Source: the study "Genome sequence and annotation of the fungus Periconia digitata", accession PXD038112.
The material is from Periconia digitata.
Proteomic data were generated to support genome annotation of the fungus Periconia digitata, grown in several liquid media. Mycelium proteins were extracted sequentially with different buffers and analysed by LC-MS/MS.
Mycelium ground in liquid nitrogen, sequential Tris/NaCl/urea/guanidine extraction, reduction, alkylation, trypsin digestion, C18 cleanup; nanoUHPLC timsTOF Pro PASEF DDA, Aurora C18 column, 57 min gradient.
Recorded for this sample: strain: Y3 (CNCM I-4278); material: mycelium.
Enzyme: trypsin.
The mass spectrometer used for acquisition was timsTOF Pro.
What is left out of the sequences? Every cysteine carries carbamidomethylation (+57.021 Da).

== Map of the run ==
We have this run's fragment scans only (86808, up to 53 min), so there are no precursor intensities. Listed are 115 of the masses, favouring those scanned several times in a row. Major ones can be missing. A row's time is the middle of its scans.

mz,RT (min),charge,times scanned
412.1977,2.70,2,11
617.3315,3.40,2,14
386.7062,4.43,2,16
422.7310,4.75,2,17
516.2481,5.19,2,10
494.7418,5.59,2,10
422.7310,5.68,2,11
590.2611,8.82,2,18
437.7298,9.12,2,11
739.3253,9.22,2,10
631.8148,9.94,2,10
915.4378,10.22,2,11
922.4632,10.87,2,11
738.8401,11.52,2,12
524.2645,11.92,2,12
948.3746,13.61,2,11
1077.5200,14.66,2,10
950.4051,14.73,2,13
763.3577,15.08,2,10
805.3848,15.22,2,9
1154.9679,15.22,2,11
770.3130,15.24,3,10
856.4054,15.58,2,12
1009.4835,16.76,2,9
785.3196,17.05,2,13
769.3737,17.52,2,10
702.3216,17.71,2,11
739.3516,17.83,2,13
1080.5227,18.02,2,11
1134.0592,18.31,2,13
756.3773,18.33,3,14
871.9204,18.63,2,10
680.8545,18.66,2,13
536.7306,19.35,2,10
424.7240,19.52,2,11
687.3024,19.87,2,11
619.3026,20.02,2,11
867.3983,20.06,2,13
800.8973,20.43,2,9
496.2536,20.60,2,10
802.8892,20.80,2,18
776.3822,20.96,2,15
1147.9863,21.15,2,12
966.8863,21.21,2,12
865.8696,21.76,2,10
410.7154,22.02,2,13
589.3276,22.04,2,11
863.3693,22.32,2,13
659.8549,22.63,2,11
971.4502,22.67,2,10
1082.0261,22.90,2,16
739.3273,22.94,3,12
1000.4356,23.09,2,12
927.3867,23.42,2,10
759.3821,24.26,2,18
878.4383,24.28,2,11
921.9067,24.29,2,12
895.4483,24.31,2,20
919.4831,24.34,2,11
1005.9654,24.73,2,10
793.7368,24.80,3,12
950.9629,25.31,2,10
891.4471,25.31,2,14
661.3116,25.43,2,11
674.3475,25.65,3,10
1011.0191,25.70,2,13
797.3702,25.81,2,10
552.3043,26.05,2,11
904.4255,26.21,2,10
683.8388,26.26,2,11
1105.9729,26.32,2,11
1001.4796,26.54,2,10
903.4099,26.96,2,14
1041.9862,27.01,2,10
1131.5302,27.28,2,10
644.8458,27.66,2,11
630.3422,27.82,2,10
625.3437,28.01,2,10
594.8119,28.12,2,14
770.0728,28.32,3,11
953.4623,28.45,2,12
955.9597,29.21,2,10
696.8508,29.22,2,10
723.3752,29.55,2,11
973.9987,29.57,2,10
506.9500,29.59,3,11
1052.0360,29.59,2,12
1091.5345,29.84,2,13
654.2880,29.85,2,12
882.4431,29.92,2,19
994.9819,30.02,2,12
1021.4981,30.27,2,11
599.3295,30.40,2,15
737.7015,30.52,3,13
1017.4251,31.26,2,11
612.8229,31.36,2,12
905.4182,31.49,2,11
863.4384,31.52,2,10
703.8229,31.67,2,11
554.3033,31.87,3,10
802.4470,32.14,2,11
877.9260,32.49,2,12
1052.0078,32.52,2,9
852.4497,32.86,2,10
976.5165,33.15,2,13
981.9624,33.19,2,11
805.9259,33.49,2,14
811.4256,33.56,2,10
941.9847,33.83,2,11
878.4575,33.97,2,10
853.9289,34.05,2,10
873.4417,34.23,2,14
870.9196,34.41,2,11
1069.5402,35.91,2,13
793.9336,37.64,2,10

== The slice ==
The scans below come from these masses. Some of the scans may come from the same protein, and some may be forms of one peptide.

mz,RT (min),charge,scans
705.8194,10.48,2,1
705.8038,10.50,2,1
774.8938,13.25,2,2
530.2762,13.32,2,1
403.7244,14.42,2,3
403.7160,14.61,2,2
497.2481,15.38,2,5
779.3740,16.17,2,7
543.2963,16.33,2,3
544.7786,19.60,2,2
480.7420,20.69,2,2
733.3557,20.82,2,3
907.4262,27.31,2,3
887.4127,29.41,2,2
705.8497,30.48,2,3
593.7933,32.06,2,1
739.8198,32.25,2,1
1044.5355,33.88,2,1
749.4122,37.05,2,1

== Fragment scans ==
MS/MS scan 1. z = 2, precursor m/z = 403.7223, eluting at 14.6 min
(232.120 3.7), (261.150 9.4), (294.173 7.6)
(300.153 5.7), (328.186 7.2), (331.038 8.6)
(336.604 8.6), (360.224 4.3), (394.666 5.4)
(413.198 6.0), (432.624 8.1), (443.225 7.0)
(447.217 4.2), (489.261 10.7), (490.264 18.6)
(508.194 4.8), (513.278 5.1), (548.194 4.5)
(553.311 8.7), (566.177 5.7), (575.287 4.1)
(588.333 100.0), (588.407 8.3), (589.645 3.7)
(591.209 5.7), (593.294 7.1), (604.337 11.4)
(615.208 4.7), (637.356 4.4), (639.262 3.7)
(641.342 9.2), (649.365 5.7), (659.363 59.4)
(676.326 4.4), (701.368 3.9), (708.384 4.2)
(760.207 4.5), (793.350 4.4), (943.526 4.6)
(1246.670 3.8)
Proposed sequence: FAVEVNK 0.98
Protein: DUF3074 domain-containing protein (PDIGIT_LOCUS14760, A0A9W4UV88)
Fragment assignments: 261.150 -> y2+, 360.224 -> y3+, 489.261 -> y4+, 588.333 -> y5+, 659.363 -> y6+, 447.217 -> b4+, 641.342 -> y6-H2O+, 300.153 -> AVE internal

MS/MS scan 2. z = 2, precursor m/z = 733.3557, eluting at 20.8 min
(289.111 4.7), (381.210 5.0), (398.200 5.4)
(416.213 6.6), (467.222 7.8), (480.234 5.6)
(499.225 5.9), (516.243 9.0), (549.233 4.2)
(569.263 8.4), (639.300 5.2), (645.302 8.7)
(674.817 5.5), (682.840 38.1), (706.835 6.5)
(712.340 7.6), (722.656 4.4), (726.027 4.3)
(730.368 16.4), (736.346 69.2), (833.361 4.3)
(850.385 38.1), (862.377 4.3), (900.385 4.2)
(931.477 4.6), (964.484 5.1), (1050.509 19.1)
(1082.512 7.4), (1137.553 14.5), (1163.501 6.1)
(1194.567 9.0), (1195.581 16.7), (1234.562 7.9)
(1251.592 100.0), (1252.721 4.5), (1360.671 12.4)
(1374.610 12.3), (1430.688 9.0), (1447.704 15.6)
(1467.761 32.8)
Proposed sequence: TLGGSSINPEEAYK 0.99
Protein: UspA domain-containing protein (PDIGIT_LOCUS3795, A0A9W4U7J7)
Fragment assignments: 381.210 -> y3+, 639.300 -> y5+, 736.346 -> y6+, 850.385 -> y7+, 1050.509 -> y9+, 1137.553 -> y10+, 1194.567 -> y11+, 1251.592 -> y12+, 682.840 -> y13++, 416.213 -> b5+, 730.368 -> b8+, 833.361 -> y7-NH3+, 1234.562 -> y12-NH3+, 398.200 -> b5-H2O+

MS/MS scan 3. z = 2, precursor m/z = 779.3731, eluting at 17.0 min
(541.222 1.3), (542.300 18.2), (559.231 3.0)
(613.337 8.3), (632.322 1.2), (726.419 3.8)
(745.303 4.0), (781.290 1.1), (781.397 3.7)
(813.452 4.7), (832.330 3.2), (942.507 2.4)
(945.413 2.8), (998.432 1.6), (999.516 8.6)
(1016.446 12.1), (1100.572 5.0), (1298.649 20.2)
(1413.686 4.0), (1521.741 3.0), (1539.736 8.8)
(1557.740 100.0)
Proposed sequence: GSDPTTGESLAPGGGVR 0.99
Protein: UspA domain-containing protein (PDIGIT_LOCUS3795, A0A9W4U7J7)
Fragment assignments: 542.300 -> y6+, 613.337 -> y7+, 726.419 -> y8+, 813.452 -> y9+, 999.516 -> y11+, 1100.572 -> y12+, 1298.649 -> y14+, 1413.686 -> y15+, 559.231 -> b6+, 745.303 -> b8+, 832.330 -> b9+, 945.413 -> b10+, 1016.446 -> b11+, 541.222 -> b6-H2O+, 998.432 -> b11-H2O+, 1557.740 -> p+

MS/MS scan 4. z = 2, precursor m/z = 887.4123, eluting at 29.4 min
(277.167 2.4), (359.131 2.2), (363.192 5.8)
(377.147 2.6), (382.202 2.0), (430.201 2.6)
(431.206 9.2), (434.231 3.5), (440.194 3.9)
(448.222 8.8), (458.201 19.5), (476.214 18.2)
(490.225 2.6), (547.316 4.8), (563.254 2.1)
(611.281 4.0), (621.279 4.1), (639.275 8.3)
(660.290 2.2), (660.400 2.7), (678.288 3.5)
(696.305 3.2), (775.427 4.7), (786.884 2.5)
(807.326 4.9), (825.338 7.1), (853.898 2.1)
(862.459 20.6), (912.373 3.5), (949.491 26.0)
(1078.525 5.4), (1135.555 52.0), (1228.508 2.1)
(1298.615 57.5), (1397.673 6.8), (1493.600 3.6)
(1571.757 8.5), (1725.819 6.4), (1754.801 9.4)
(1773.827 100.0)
Proposed sequence: AMSSVYGESSDLLASTR 0.99
Protein: UspA domain-containing protein (PDIGIT_LOCUS3795, A0A9W4U7J7)
Fragment assignments: 363.192 -> y3+, 434.231 -> y4+, 547.316 -> y5+, 660.400 -> y6+, 775.427 -> y7+, 862.459 -> y8+, 949.491 -> y9+, 1078.525 -> y10+, 1135.555 -> y11+, 1298.615 -> y12+, 1397.673 -> y13+, 1571.757 -> y15+, 377.147 -> b4+, 476.214 -> b5+, 639.275 -> b6+, 696.305 -> b7+, 825.338 -> b8+, 912.373 -> b9+, 359.131 -> b4-H2O+, 458.201 -> b5-H2O+, 678.288 -> b7-H2O+, 807.326 -> b8-H2O+, 448.222 -> a5+, 611.281 -> a6+, 1773.827 -> p+

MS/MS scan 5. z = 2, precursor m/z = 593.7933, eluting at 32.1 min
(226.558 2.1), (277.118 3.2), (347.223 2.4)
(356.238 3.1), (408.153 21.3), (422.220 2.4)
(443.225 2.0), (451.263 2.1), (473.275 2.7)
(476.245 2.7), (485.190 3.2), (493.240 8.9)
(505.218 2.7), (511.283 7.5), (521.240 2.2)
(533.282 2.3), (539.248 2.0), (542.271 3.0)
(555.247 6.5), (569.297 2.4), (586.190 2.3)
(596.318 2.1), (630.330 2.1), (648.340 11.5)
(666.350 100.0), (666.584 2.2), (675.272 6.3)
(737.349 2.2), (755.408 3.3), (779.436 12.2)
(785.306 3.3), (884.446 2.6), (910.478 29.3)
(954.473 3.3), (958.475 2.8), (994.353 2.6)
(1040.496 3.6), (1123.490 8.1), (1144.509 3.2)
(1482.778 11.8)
Proposed sequence: FEMLPTIQAH 0.85
Protein: UspA domain-containing protein (PDIGIT_LOCUS3795, A0A9W4U7J7)
Fragment assignments: 569.297 -> y5+, 666.350 -> y6+, 779.436 -> y7+, 910.478 -> y8+, 277.118 -> b2+, 408.153 -> b3+, 521.240 -> b4+, 648.340 -> y6-H2O+, 511.283 -> PTIQA internal

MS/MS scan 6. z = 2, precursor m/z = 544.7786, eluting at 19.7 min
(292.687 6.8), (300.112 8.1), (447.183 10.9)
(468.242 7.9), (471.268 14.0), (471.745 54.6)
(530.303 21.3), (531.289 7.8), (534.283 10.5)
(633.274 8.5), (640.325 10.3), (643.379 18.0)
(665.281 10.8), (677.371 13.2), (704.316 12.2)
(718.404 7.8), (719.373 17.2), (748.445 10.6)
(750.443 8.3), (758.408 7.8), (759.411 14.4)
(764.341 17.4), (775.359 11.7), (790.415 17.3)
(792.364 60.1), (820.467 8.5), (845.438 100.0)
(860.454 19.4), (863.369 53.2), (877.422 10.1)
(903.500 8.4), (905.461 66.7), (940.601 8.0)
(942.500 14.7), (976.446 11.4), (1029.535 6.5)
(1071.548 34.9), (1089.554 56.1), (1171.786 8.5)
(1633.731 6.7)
Proposed sequence: SLLAAAEEER 0.90
Protein: UspA domain-containing protein (PDIGIT_LOCUS3795, A0A9W4U7J7)
Fragment assignments: 633.274 -> y5+, 704.316 -> y6+, 775.359 -> y7+

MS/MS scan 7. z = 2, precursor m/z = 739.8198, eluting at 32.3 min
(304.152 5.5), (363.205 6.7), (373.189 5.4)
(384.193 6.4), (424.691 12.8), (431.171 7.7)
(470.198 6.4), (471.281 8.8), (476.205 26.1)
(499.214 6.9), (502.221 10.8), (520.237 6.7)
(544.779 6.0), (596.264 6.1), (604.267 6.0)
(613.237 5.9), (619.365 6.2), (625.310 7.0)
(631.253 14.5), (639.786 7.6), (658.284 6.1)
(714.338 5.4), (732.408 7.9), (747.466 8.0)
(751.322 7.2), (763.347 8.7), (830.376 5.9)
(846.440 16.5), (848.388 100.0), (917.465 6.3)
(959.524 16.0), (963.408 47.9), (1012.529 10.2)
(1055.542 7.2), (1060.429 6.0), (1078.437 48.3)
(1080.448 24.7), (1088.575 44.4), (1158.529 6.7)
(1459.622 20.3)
Proposed sequence: (+42.01)-SASLDDPFQGDER 0.99
Protein: DUF3074 domain-containing protein (PDIGIT_LOCUS14760, A0A9W4UV88)
Fragment assignments: 476.205 -> y4+, 604.267 -> y5+, 751.322 -> y6+, 848.388 -> y7+, 424.691 -> y7++, 963.408 -> y8+, 1078.437 -> y9+, 596.264 -> y10++, 639.786 -> y11++, 631.253 -> b6+, 830.376 -> y7-H2O+, 1060.429 -> y9-H2O+, 613.237 -> b6-H2O+

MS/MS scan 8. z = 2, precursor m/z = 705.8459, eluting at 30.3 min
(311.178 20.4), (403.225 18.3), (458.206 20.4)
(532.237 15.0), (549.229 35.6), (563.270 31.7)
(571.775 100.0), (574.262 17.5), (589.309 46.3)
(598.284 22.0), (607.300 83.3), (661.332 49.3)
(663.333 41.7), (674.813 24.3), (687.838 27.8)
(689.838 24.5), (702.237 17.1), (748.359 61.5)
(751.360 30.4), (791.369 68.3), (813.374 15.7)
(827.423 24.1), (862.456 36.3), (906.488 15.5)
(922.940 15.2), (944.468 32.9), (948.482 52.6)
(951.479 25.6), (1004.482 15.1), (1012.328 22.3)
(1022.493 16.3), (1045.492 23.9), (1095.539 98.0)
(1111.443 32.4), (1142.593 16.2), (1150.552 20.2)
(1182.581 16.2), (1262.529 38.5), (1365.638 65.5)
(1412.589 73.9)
Proposed sequence: SVEFSLSPMASAGK 0.90
Protein: PUM-HD domain-containing protein (PDIGIT_LOCUS6953, A0A9W4UCX4)
Fragment assignments: 661.332 -> y7+, 748.359 -> y8+, 948.482 -> y10+, 1095.539 -> y11+, 663.333 -> b6+, 532.237 -> b5-H2O+, 458.206 -> PMASA internal

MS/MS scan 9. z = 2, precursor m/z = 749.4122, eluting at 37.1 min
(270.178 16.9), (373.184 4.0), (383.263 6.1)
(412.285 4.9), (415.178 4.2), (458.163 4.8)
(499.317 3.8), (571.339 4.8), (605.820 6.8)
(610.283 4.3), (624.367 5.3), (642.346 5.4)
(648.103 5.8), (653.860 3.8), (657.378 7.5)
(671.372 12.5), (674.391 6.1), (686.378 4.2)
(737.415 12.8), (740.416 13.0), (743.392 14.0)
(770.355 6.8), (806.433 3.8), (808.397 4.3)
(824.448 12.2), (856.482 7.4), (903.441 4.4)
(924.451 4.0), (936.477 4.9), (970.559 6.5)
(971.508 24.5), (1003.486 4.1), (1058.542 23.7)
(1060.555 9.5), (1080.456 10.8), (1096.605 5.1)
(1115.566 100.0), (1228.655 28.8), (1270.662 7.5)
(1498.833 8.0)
Proposed sequence: GVLLGSFSNYLVTK 0.99
Protein: UspA domain-containing protein (PDIGIT_LOCUS3795, A0A9W4U7J7)
Fragment assignments: 737.415 -> y6+, 824.448 -> y7+, 971.508 -> y8+, 1058.542 -> y9+, 1115.566 -> y10+, 1228.655 -> y11+, 671.372 -> y12++, 270.178 -> b3+, 383.263 -> b4+, 674.391 -> b7+, 806.433 -> y7-H2O+, 605.820 -> y11-H2O++, 743.392 -> b8-H2O+, 740.416 -> p-H2O++

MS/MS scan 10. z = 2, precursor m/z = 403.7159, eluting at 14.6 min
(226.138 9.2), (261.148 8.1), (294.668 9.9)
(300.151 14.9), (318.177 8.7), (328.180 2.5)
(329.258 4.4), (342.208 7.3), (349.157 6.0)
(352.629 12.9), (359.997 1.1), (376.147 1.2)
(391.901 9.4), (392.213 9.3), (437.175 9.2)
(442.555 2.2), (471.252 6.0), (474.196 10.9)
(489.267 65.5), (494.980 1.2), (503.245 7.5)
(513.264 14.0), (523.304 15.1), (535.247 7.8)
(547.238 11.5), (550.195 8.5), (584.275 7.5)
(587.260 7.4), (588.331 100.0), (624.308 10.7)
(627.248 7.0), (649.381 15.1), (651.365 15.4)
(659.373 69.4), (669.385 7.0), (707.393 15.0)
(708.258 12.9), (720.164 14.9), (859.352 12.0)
The same precursor as scan 1 and at about the same time. The peaks in common include that scan's y4+, y5+ and y6+.
Proposed sequence: FAVEVNK 0.75
Protein: DUF3074 domain-containing protein (PDIGIT_LOCUS14760, A0A9W4UV88), if the peptide is right
Fragment assignments: 489.267 -> y4+, 588.331 -> y5+, 294.668 -> y5++, 659.373 -> y6+, 318.177 -> b3+, 471.252 -> y4-H2O+, 300.151 -> AVE internal

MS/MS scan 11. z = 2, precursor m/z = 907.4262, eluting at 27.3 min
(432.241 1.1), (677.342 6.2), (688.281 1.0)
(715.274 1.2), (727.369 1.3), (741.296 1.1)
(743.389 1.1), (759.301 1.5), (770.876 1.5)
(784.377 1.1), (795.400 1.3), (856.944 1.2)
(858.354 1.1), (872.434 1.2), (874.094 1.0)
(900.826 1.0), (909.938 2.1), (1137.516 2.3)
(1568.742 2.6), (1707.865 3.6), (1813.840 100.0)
Proposed sequence: ADSGLDEAIGAHPPVHPM 0.90
Protein: DUF3074 domain-containing protein (PDIGIT_LOCUS14760, A0A9W4UV88)
Fragment assignments: 677.342 -> y6+, 770.876 -> y15++, 688.281 -> b7+, 759.301 -> b8+, 1137.516 -> b12+, 784.377 -> b16++, 741.296 -> b8-H2O+, 1813.840 -> p+

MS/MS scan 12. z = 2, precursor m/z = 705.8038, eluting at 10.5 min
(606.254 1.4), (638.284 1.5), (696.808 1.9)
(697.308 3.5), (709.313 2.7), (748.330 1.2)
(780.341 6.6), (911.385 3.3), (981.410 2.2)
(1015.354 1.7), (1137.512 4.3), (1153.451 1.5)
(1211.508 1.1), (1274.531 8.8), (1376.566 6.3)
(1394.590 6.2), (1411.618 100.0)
Proposed sequence: SIGNQMASSSSDAR 0.60
Protein: PUM-HD domain-containing protein (PDIGIT_LOCUS6953, A0A9W4UCX4), if the peptide is right
Fragment assignments: 709.313 -> y7+, 780.341 -> y8+, 911.385 -> y9+, 696.808 -> p-H2O++, 697.308 -> p-NH3++

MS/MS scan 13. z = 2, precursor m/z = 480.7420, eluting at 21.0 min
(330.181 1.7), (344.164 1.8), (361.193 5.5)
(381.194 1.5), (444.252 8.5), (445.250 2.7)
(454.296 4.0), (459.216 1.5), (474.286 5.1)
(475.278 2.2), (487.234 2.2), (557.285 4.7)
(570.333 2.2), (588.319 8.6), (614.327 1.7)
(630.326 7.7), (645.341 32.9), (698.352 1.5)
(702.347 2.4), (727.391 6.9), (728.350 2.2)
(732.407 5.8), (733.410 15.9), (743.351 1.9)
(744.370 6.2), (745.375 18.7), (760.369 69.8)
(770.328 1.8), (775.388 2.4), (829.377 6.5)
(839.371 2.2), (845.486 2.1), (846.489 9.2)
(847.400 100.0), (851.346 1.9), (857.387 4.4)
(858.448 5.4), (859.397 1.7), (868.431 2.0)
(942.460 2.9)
Proposed sequence: LSDGNLWR 0.99
Protein: UspA domain-containing protein (PDIGIT_LOCUS3795, A0A9W4U7J7)
Fragment assignments: 361.193 -> y2+, 474.286 -> y3+, 588.319 -> y4+, 645.341 -> y5+, 760.369 -> y6+, 847.400 -> y7+, 344.164 -> y2-NH3+, 743.351 -> y6-NH3+, 829.377 -> y7-H2O+

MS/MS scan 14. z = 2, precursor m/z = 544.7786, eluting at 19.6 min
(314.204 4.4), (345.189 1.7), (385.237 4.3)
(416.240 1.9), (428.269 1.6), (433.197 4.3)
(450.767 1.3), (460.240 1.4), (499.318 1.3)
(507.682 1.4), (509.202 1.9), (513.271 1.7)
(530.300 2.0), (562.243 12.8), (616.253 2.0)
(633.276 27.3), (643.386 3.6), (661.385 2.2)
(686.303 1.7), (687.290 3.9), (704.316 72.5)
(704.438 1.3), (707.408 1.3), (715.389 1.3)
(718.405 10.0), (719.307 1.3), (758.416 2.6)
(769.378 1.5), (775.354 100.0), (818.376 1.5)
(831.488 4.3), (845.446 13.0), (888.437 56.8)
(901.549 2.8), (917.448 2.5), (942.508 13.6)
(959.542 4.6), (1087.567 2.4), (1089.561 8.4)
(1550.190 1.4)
The same precursor as scan 6 and at about the same time. The peaks in common include scan 6's y5+, y6+ and y7+.
Proposed sequence: SLLAAAEEER 0.99
Protein: UspA domain-containing protein (PDIGIT_LOCUS3795, A0A9W4U7J7)
Fragment assignments: 433.197 -> y3+, 562.243 -> y4+, 633.276 -> y5+, 704.316 -> y6+, 775.354 -> y7+, 888.437 -> y8+, 314.204 -> b3+, 385.237 -> b4+, 616.253 -> y5-NH3+, 686.303 -> y6-H2O+, 687.290 -> y6-NH3+

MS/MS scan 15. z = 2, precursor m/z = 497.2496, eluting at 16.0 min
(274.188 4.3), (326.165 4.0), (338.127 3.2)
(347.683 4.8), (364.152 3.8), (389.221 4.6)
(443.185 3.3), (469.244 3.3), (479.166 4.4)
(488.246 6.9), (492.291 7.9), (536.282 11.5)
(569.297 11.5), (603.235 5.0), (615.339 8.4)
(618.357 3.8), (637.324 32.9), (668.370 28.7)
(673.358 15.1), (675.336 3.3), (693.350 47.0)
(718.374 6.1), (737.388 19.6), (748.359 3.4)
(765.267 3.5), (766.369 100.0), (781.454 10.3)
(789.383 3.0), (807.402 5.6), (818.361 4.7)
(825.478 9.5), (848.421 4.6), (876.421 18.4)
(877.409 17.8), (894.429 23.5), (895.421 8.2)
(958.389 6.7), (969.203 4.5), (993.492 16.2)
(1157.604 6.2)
Proposed sequence: VQETFDVR 0.99
Protein: DUF3074 domain-containing protein (PDIGIT_LOCUS14760, A0A9W4UV88)
Fragment assignments: 274.188 -> y2+, 389.221 -> y3+, 536.282 -> y4+, 637.324 -> y5+, 766.369 -> y6+, 894.429 -> y7+, 748.359 -> y6-H2O+, 876.421 -> y7-H2O+, 877.409 -> y7-NH3+, 488.246 -> p-H2O++, 993.492 -> p+, 364.152 -> TFD internal

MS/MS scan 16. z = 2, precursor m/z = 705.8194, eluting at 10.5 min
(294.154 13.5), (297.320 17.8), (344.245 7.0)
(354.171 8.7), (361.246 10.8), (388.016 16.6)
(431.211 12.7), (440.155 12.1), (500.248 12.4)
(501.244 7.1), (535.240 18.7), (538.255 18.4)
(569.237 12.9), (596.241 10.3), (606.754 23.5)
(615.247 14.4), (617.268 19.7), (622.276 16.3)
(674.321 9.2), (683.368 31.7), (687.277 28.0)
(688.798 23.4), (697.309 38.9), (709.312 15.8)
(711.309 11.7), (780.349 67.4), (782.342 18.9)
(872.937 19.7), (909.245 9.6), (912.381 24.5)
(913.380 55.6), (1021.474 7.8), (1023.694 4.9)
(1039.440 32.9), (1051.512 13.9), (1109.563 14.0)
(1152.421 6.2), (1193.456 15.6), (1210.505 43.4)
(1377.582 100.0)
Proposed sequence: SIGNQMASSSSDAR 0.99
Protein: PUM-HD domain-containing protein (PDIGIT_LOCUS6953, A0A9W4UCX4)
Fragment assignments: 535.240 -> y5+, 622.276 -> y6+, 709.312 -> y7+, 780.349 -> y8+, 1039.440 -> y10+, 1210.505 -> y12+, 500.248 -> b5+, 354.171 -> b4-H2O+, 697.309 -> p-NH3++

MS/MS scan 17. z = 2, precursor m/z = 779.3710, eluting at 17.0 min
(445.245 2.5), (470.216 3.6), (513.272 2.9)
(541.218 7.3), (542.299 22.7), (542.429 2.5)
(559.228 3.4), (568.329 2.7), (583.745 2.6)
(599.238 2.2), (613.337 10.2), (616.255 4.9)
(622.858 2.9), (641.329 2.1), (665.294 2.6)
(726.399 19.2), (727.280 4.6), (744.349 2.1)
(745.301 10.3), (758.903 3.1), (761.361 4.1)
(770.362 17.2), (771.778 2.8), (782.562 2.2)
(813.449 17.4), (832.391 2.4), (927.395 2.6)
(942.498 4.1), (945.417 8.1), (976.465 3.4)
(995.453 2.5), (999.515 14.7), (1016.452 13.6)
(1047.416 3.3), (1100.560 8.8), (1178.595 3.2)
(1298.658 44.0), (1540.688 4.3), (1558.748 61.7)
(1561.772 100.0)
Same precursor as scan 3 and at about the same time. Shared peaks include scan 3's b10+, b11+, y6+, y7+, y9+, y11+, y12+ and y14+.
Proposed sequence: GSDPTTGESLAPGGGVR 0.99
Protein: UspA domain-containing protein (PDIGIT_LOCUS3795, A0A9W4U7J7)
Fragment assignments: 445.245 -> y5+, 542.299 -> y6+, 613.337 -> y7+, 813.449 -> y9+, 942.498 -> y10+, 999.515 -> y11+, 1100.560 -> y12+, 1298.658 -> y14+, 559.228 -> b6+, 616.255 -> b7+, 745.301 -> b8+, 945.417 -> b10+, 1016.452 -> b11+, 641.329 -> y14-NH3++, 541.218 -> b6-H2O+, 727.280 -> b8-H2O+, 927.395 -> b10-H2O+, 770.362 -> p-H2O++

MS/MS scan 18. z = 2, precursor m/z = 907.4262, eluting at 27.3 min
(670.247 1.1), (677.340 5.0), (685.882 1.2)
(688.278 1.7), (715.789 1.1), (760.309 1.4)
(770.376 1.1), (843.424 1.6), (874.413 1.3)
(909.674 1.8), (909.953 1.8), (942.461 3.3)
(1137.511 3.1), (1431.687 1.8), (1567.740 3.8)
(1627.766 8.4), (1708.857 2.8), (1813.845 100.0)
The same precursor as scan 11 and at about the same time. Recurring here: scan 11's b7+, b12+ and y6+.
Proposed sequence: ADSGLDEAIGAHPPVHPM 0.90
Protein: DUF3074 domain-containing protein (PDIGIT_LOCUS14760, A0A9W4UV88)
Fragment assignments: 677.340 -> y6+, 942.461 -> y9+, 1627.766 -> y16+, 688.278 -> b7+, 1137.511 -> b12+, 1567.740 -> b16+, 1813.845 -> p+

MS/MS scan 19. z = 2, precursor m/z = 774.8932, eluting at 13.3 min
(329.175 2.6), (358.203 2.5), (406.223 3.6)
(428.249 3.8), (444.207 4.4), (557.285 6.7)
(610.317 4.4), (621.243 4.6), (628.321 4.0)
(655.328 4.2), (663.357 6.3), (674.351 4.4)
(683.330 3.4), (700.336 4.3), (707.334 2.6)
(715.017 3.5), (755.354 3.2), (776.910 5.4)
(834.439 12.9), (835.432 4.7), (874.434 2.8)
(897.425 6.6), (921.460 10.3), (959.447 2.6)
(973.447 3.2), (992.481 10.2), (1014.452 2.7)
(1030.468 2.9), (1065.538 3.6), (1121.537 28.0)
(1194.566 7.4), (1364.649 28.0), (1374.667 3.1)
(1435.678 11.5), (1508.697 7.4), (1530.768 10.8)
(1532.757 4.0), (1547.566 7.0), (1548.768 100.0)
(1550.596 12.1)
Proposed sequence: IASGVEASGNSGIASTK 0.99
Protein: DUF3074 domain-containing protein (PDIGIT_LOCUS14760, A0A9W4UV88)
Fragment assignments: 406.223 -> y4+, 663.357 -> y7+, 834.439 -> y9+, 921.460 -> y10+, 992.481 -> y11+, 1121.537 -> y12+, 1364.649 -> y15+, 1435.678 -> y16+, 329.175 -> b4+, 428.249 -> b5+, 557.285 -> b6+, 628.321 -> b7+, 973.447 -> b11+, 1030.468 -> b12+, 610.317 -> b7-H2O+, 1548.768 -> p+

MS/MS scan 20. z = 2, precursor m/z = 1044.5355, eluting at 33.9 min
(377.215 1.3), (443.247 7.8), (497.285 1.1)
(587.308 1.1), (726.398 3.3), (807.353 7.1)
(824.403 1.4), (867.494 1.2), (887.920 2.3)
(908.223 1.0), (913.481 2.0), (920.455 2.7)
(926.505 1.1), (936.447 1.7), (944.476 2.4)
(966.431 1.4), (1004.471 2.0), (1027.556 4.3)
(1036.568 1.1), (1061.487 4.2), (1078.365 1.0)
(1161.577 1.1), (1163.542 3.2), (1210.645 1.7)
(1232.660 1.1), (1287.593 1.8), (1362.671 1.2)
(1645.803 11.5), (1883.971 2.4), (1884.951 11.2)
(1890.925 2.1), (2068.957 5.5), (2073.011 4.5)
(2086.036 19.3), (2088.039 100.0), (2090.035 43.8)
Proposed sequence: SLLEPSVTVTGPDGAMLSGEK 0.90
Protein: UspA domain-containing protein (PDIGIT_LOCUS3795, A0A9W4U7J7)
Fragment assignments: 1004.471 -> y10+, 1061.487 -> y11+, 1362.671 -> y14+, 1645.803 -> y17+, 887.920 -> y18++, 944.476 -> y19++, 443.247 -> b4+, 726.398 -> b7+, 926.505 -> b9+, 1027.556 -> b10+, 2088.039 -> p+

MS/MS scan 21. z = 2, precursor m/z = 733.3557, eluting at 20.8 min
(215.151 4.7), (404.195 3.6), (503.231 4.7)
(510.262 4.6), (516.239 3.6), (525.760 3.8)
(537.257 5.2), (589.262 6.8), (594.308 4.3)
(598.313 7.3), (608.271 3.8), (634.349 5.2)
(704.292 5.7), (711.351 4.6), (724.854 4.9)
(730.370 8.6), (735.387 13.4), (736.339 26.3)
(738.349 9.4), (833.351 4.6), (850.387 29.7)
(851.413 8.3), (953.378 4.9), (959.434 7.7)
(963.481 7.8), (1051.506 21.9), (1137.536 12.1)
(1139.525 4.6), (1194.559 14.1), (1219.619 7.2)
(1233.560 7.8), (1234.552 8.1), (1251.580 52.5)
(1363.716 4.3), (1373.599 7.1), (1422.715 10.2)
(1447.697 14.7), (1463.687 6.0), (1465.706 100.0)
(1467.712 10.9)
The same precursor as scan 2 and at about the same time. The peaks in common include that scan's b8+, y6+, y7+, y10+, y11+ and y12+.
Proposed sequence: TLGGSSINPEEAYK 0.99
Protein: UspA domain-containing protein (PDIGIT_LOCUS3795, A0A9W4U7J7)
Fragment assignments: 510.262 -> y4+, 736.339 -> y6+, 850.387 -> y7+, 963.481 -> y8+, 525.760 -> y9++, 1137.536 -> y10+, 1194.559 -> y11+, 1251.580 -> y12+, 730.370 -> b8+, 833.351 -> y7-NH3+, 589.262 -> y11-NH3++, 1233.560 -> y12-H2O+, 1234.552 -> y12-NH3+, 598.313 -> b7-H2O+, 1139.525 -> b12-NH3+, 724.854 -> p-NH3++, 1465.706 -> p+

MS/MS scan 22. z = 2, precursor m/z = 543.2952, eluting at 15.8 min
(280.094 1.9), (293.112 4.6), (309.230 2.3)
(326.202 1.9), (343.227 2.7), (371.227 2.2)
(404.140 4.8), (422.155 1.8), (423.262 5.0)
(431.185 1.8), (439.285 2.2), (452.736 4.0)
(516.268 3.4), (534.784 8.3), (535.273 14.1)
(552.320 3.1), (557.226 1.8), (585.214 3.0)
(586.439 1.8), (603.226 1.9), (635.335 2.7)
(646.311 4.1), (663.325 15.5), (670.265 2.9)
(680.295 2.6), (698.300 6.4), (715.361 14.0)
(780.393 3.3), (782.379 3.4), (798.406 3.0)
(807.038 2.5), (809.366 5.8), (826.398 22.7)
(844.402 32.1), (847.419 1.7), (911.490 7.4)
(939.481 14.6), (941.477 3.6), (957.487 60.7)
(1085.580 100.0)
Proposed sequence: KLEYEYLK 0.99
Protein: PUM-HD domain-containing protein (PDIGIT_LOCUS6953, A0A9W4UCX4)
Fragment assignments: 423.262 -> y3+, 715.361 -> y5+, 844.402 -> y6+, 957.487 -> y7+, 371.227 -> b3+, 663.325 -> b5+, 826.398 -> b6+, 939.481 -> b7+, 535.273 -> y4-NH3+, 646.311 -> b5-NH3+, 809.366 -> b6-NH3+, 343.227 -> a3+, 635.335 -> a5+, 534.784 -> p-NH3++, 1085.580 -> p+, 293.112 -> EY internal, 404.140 -> EYE-H2O internal, 422.155 -> EYE internal, 585.214 -> EYEY internal

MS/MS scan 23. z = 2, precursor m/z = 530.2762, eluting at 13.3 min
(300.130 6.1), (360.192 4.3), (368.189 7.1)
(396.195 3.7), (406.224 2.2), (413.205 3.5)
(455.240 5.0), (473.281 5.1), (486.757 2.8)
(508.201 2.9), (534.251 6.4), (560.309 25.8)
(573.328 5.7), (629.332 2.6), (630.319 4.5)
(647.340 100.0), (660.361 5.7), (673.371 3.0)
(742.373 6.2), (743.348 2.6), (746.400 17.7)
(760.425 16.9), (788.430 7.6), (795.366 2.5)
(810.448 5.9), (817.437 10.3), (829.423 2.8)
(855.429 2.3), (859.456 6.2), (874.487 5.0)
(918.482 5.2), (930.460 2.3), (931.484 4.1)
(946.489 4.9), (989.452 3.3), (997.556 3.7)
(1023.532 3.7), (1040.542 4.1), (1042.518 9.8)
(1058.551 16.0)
Proposed sequence: AGGNLSSLANR 0.99
Protein: UspA domain-containing protein (PDIGIT_LOCUS3795, A0A9W4U7J7)
Fragment assignments: 360.192 -> y3+, 473.281 -> y4+, 560.309 -> y5+, 647.340 -> y6+, 760.425 -> y7+, 874.487 -> y8+, 931.484 -> y9+, 300.130 -> b4+, 413.205 -> b5+, 629.332 -> y6-H2O+, 630.319 -> y6-NH3+, 396.195 -> b5-NH3+

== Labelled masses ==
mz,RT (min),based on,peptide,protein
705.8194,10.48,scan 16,SIGNQMASSSSDAR,PUM-HD domain-containing protein (A0A9W4UCX4)
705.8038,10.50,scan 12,SIGNQMASSSSDAR (uncertain),"PUM-HD domain-containing protein (A0A9W4UCX4), if the peptide is right"
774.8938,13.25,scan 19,IASGVEASGNSGIASTK,DUF3074 domain-containing protein (A0A9W4UV88)
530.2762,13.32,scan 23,AGGNLSSLANR,UspA domain-containing protein (A0A9W4U7J7)
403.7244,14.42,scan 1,FAVEVNK,DUF3074 domain-containing protein (A0A9W4UV88)
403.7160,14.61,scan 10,FAVEVNK (uncertain),"DUF3074 domain-containing protein (A0A9W4UV88), if the peptide is right"
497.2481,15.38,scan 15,VQETFDVR,DUF3074 domain-containing protein (A0A9W4UV88)
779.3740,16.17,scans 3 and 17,GSDPTTGESLAPGGGVR,UspA domain-containing protein (A0A9W4U7J7)
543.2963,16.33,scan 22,KLEYEYLK,PUM-HD domain-containing protein (A0A9W4UCX4)
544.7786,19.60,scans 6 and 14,SLLAAAEEER,UspA domain-containing protein (A0A9W4U7J7)
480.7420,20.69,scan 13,LSDGNLWR,UspA domain-containing protein (A0A9W4U7J7)
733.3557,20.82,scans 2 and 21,TLGGSSINPEEAYK,UspA domain-containing protein (A0A9W4U7J7)
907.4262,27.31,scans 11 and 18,ADSGLDEAIGAHPPVHPM,DUF3074 domain-containing protein (A0A9W4UV88)
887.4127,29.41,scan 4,AMSSVYGESSDLLASTR,UspA domain-containing protein (A0A9W4U7J7)
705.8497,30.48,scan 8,SVEFSLSPMASAGK,PUM-HD domain-containing protein (A0A9W4UCX4)
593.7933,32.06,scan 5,FEMLPTIQAH,UspA domain-containing protein (A0A9W4U7J7)
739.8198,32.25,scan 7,(+42.01)-SASLDDPFQGDER,DUF3074 domain-containing protein (A0A9W4UV88)
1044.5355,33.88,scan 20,SLLEPSVTVTGPDGAMLSGEK,UspA domain-containing protein (A0A9W4U7J7)
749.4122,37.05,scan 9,GVLLGSFSNYLVTK,UspA domain-containing protein (A0A9W4U7J7)

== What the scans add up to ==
- Scans 1, 7, 11, 15, 18 and 19: 5 peptides of DUF3074 domain-containing protein (PDIGIT_LOCUS14760, A0A9W4UV88). These scans cover residues 2-49, 114-120 and 190-197 of its 781 residues. Scan 10 may belong here too.
- Scans 2, 3, 4, 5, 6, 9, 13, 14, 17, 20, 21 and 23: 9 peptides of UspA domain-containing protein (PDIGIT_LOCUS3795, A0A9W4U7J7). These scans cover residues 89-112, 130-146, 212-230, 232-248, 301-310, 321-341 and 583-596 of its 638 residues.
- Scans 8, 16 and 22: 3 peptides of PUM-HD domain-containing protein (PDIGIT_LOCUS6953, A0A9W4UCX4). These scans cover residues 30-43, 93-100 and 372-385 of its 997 residues. Scan 12 may belong here too.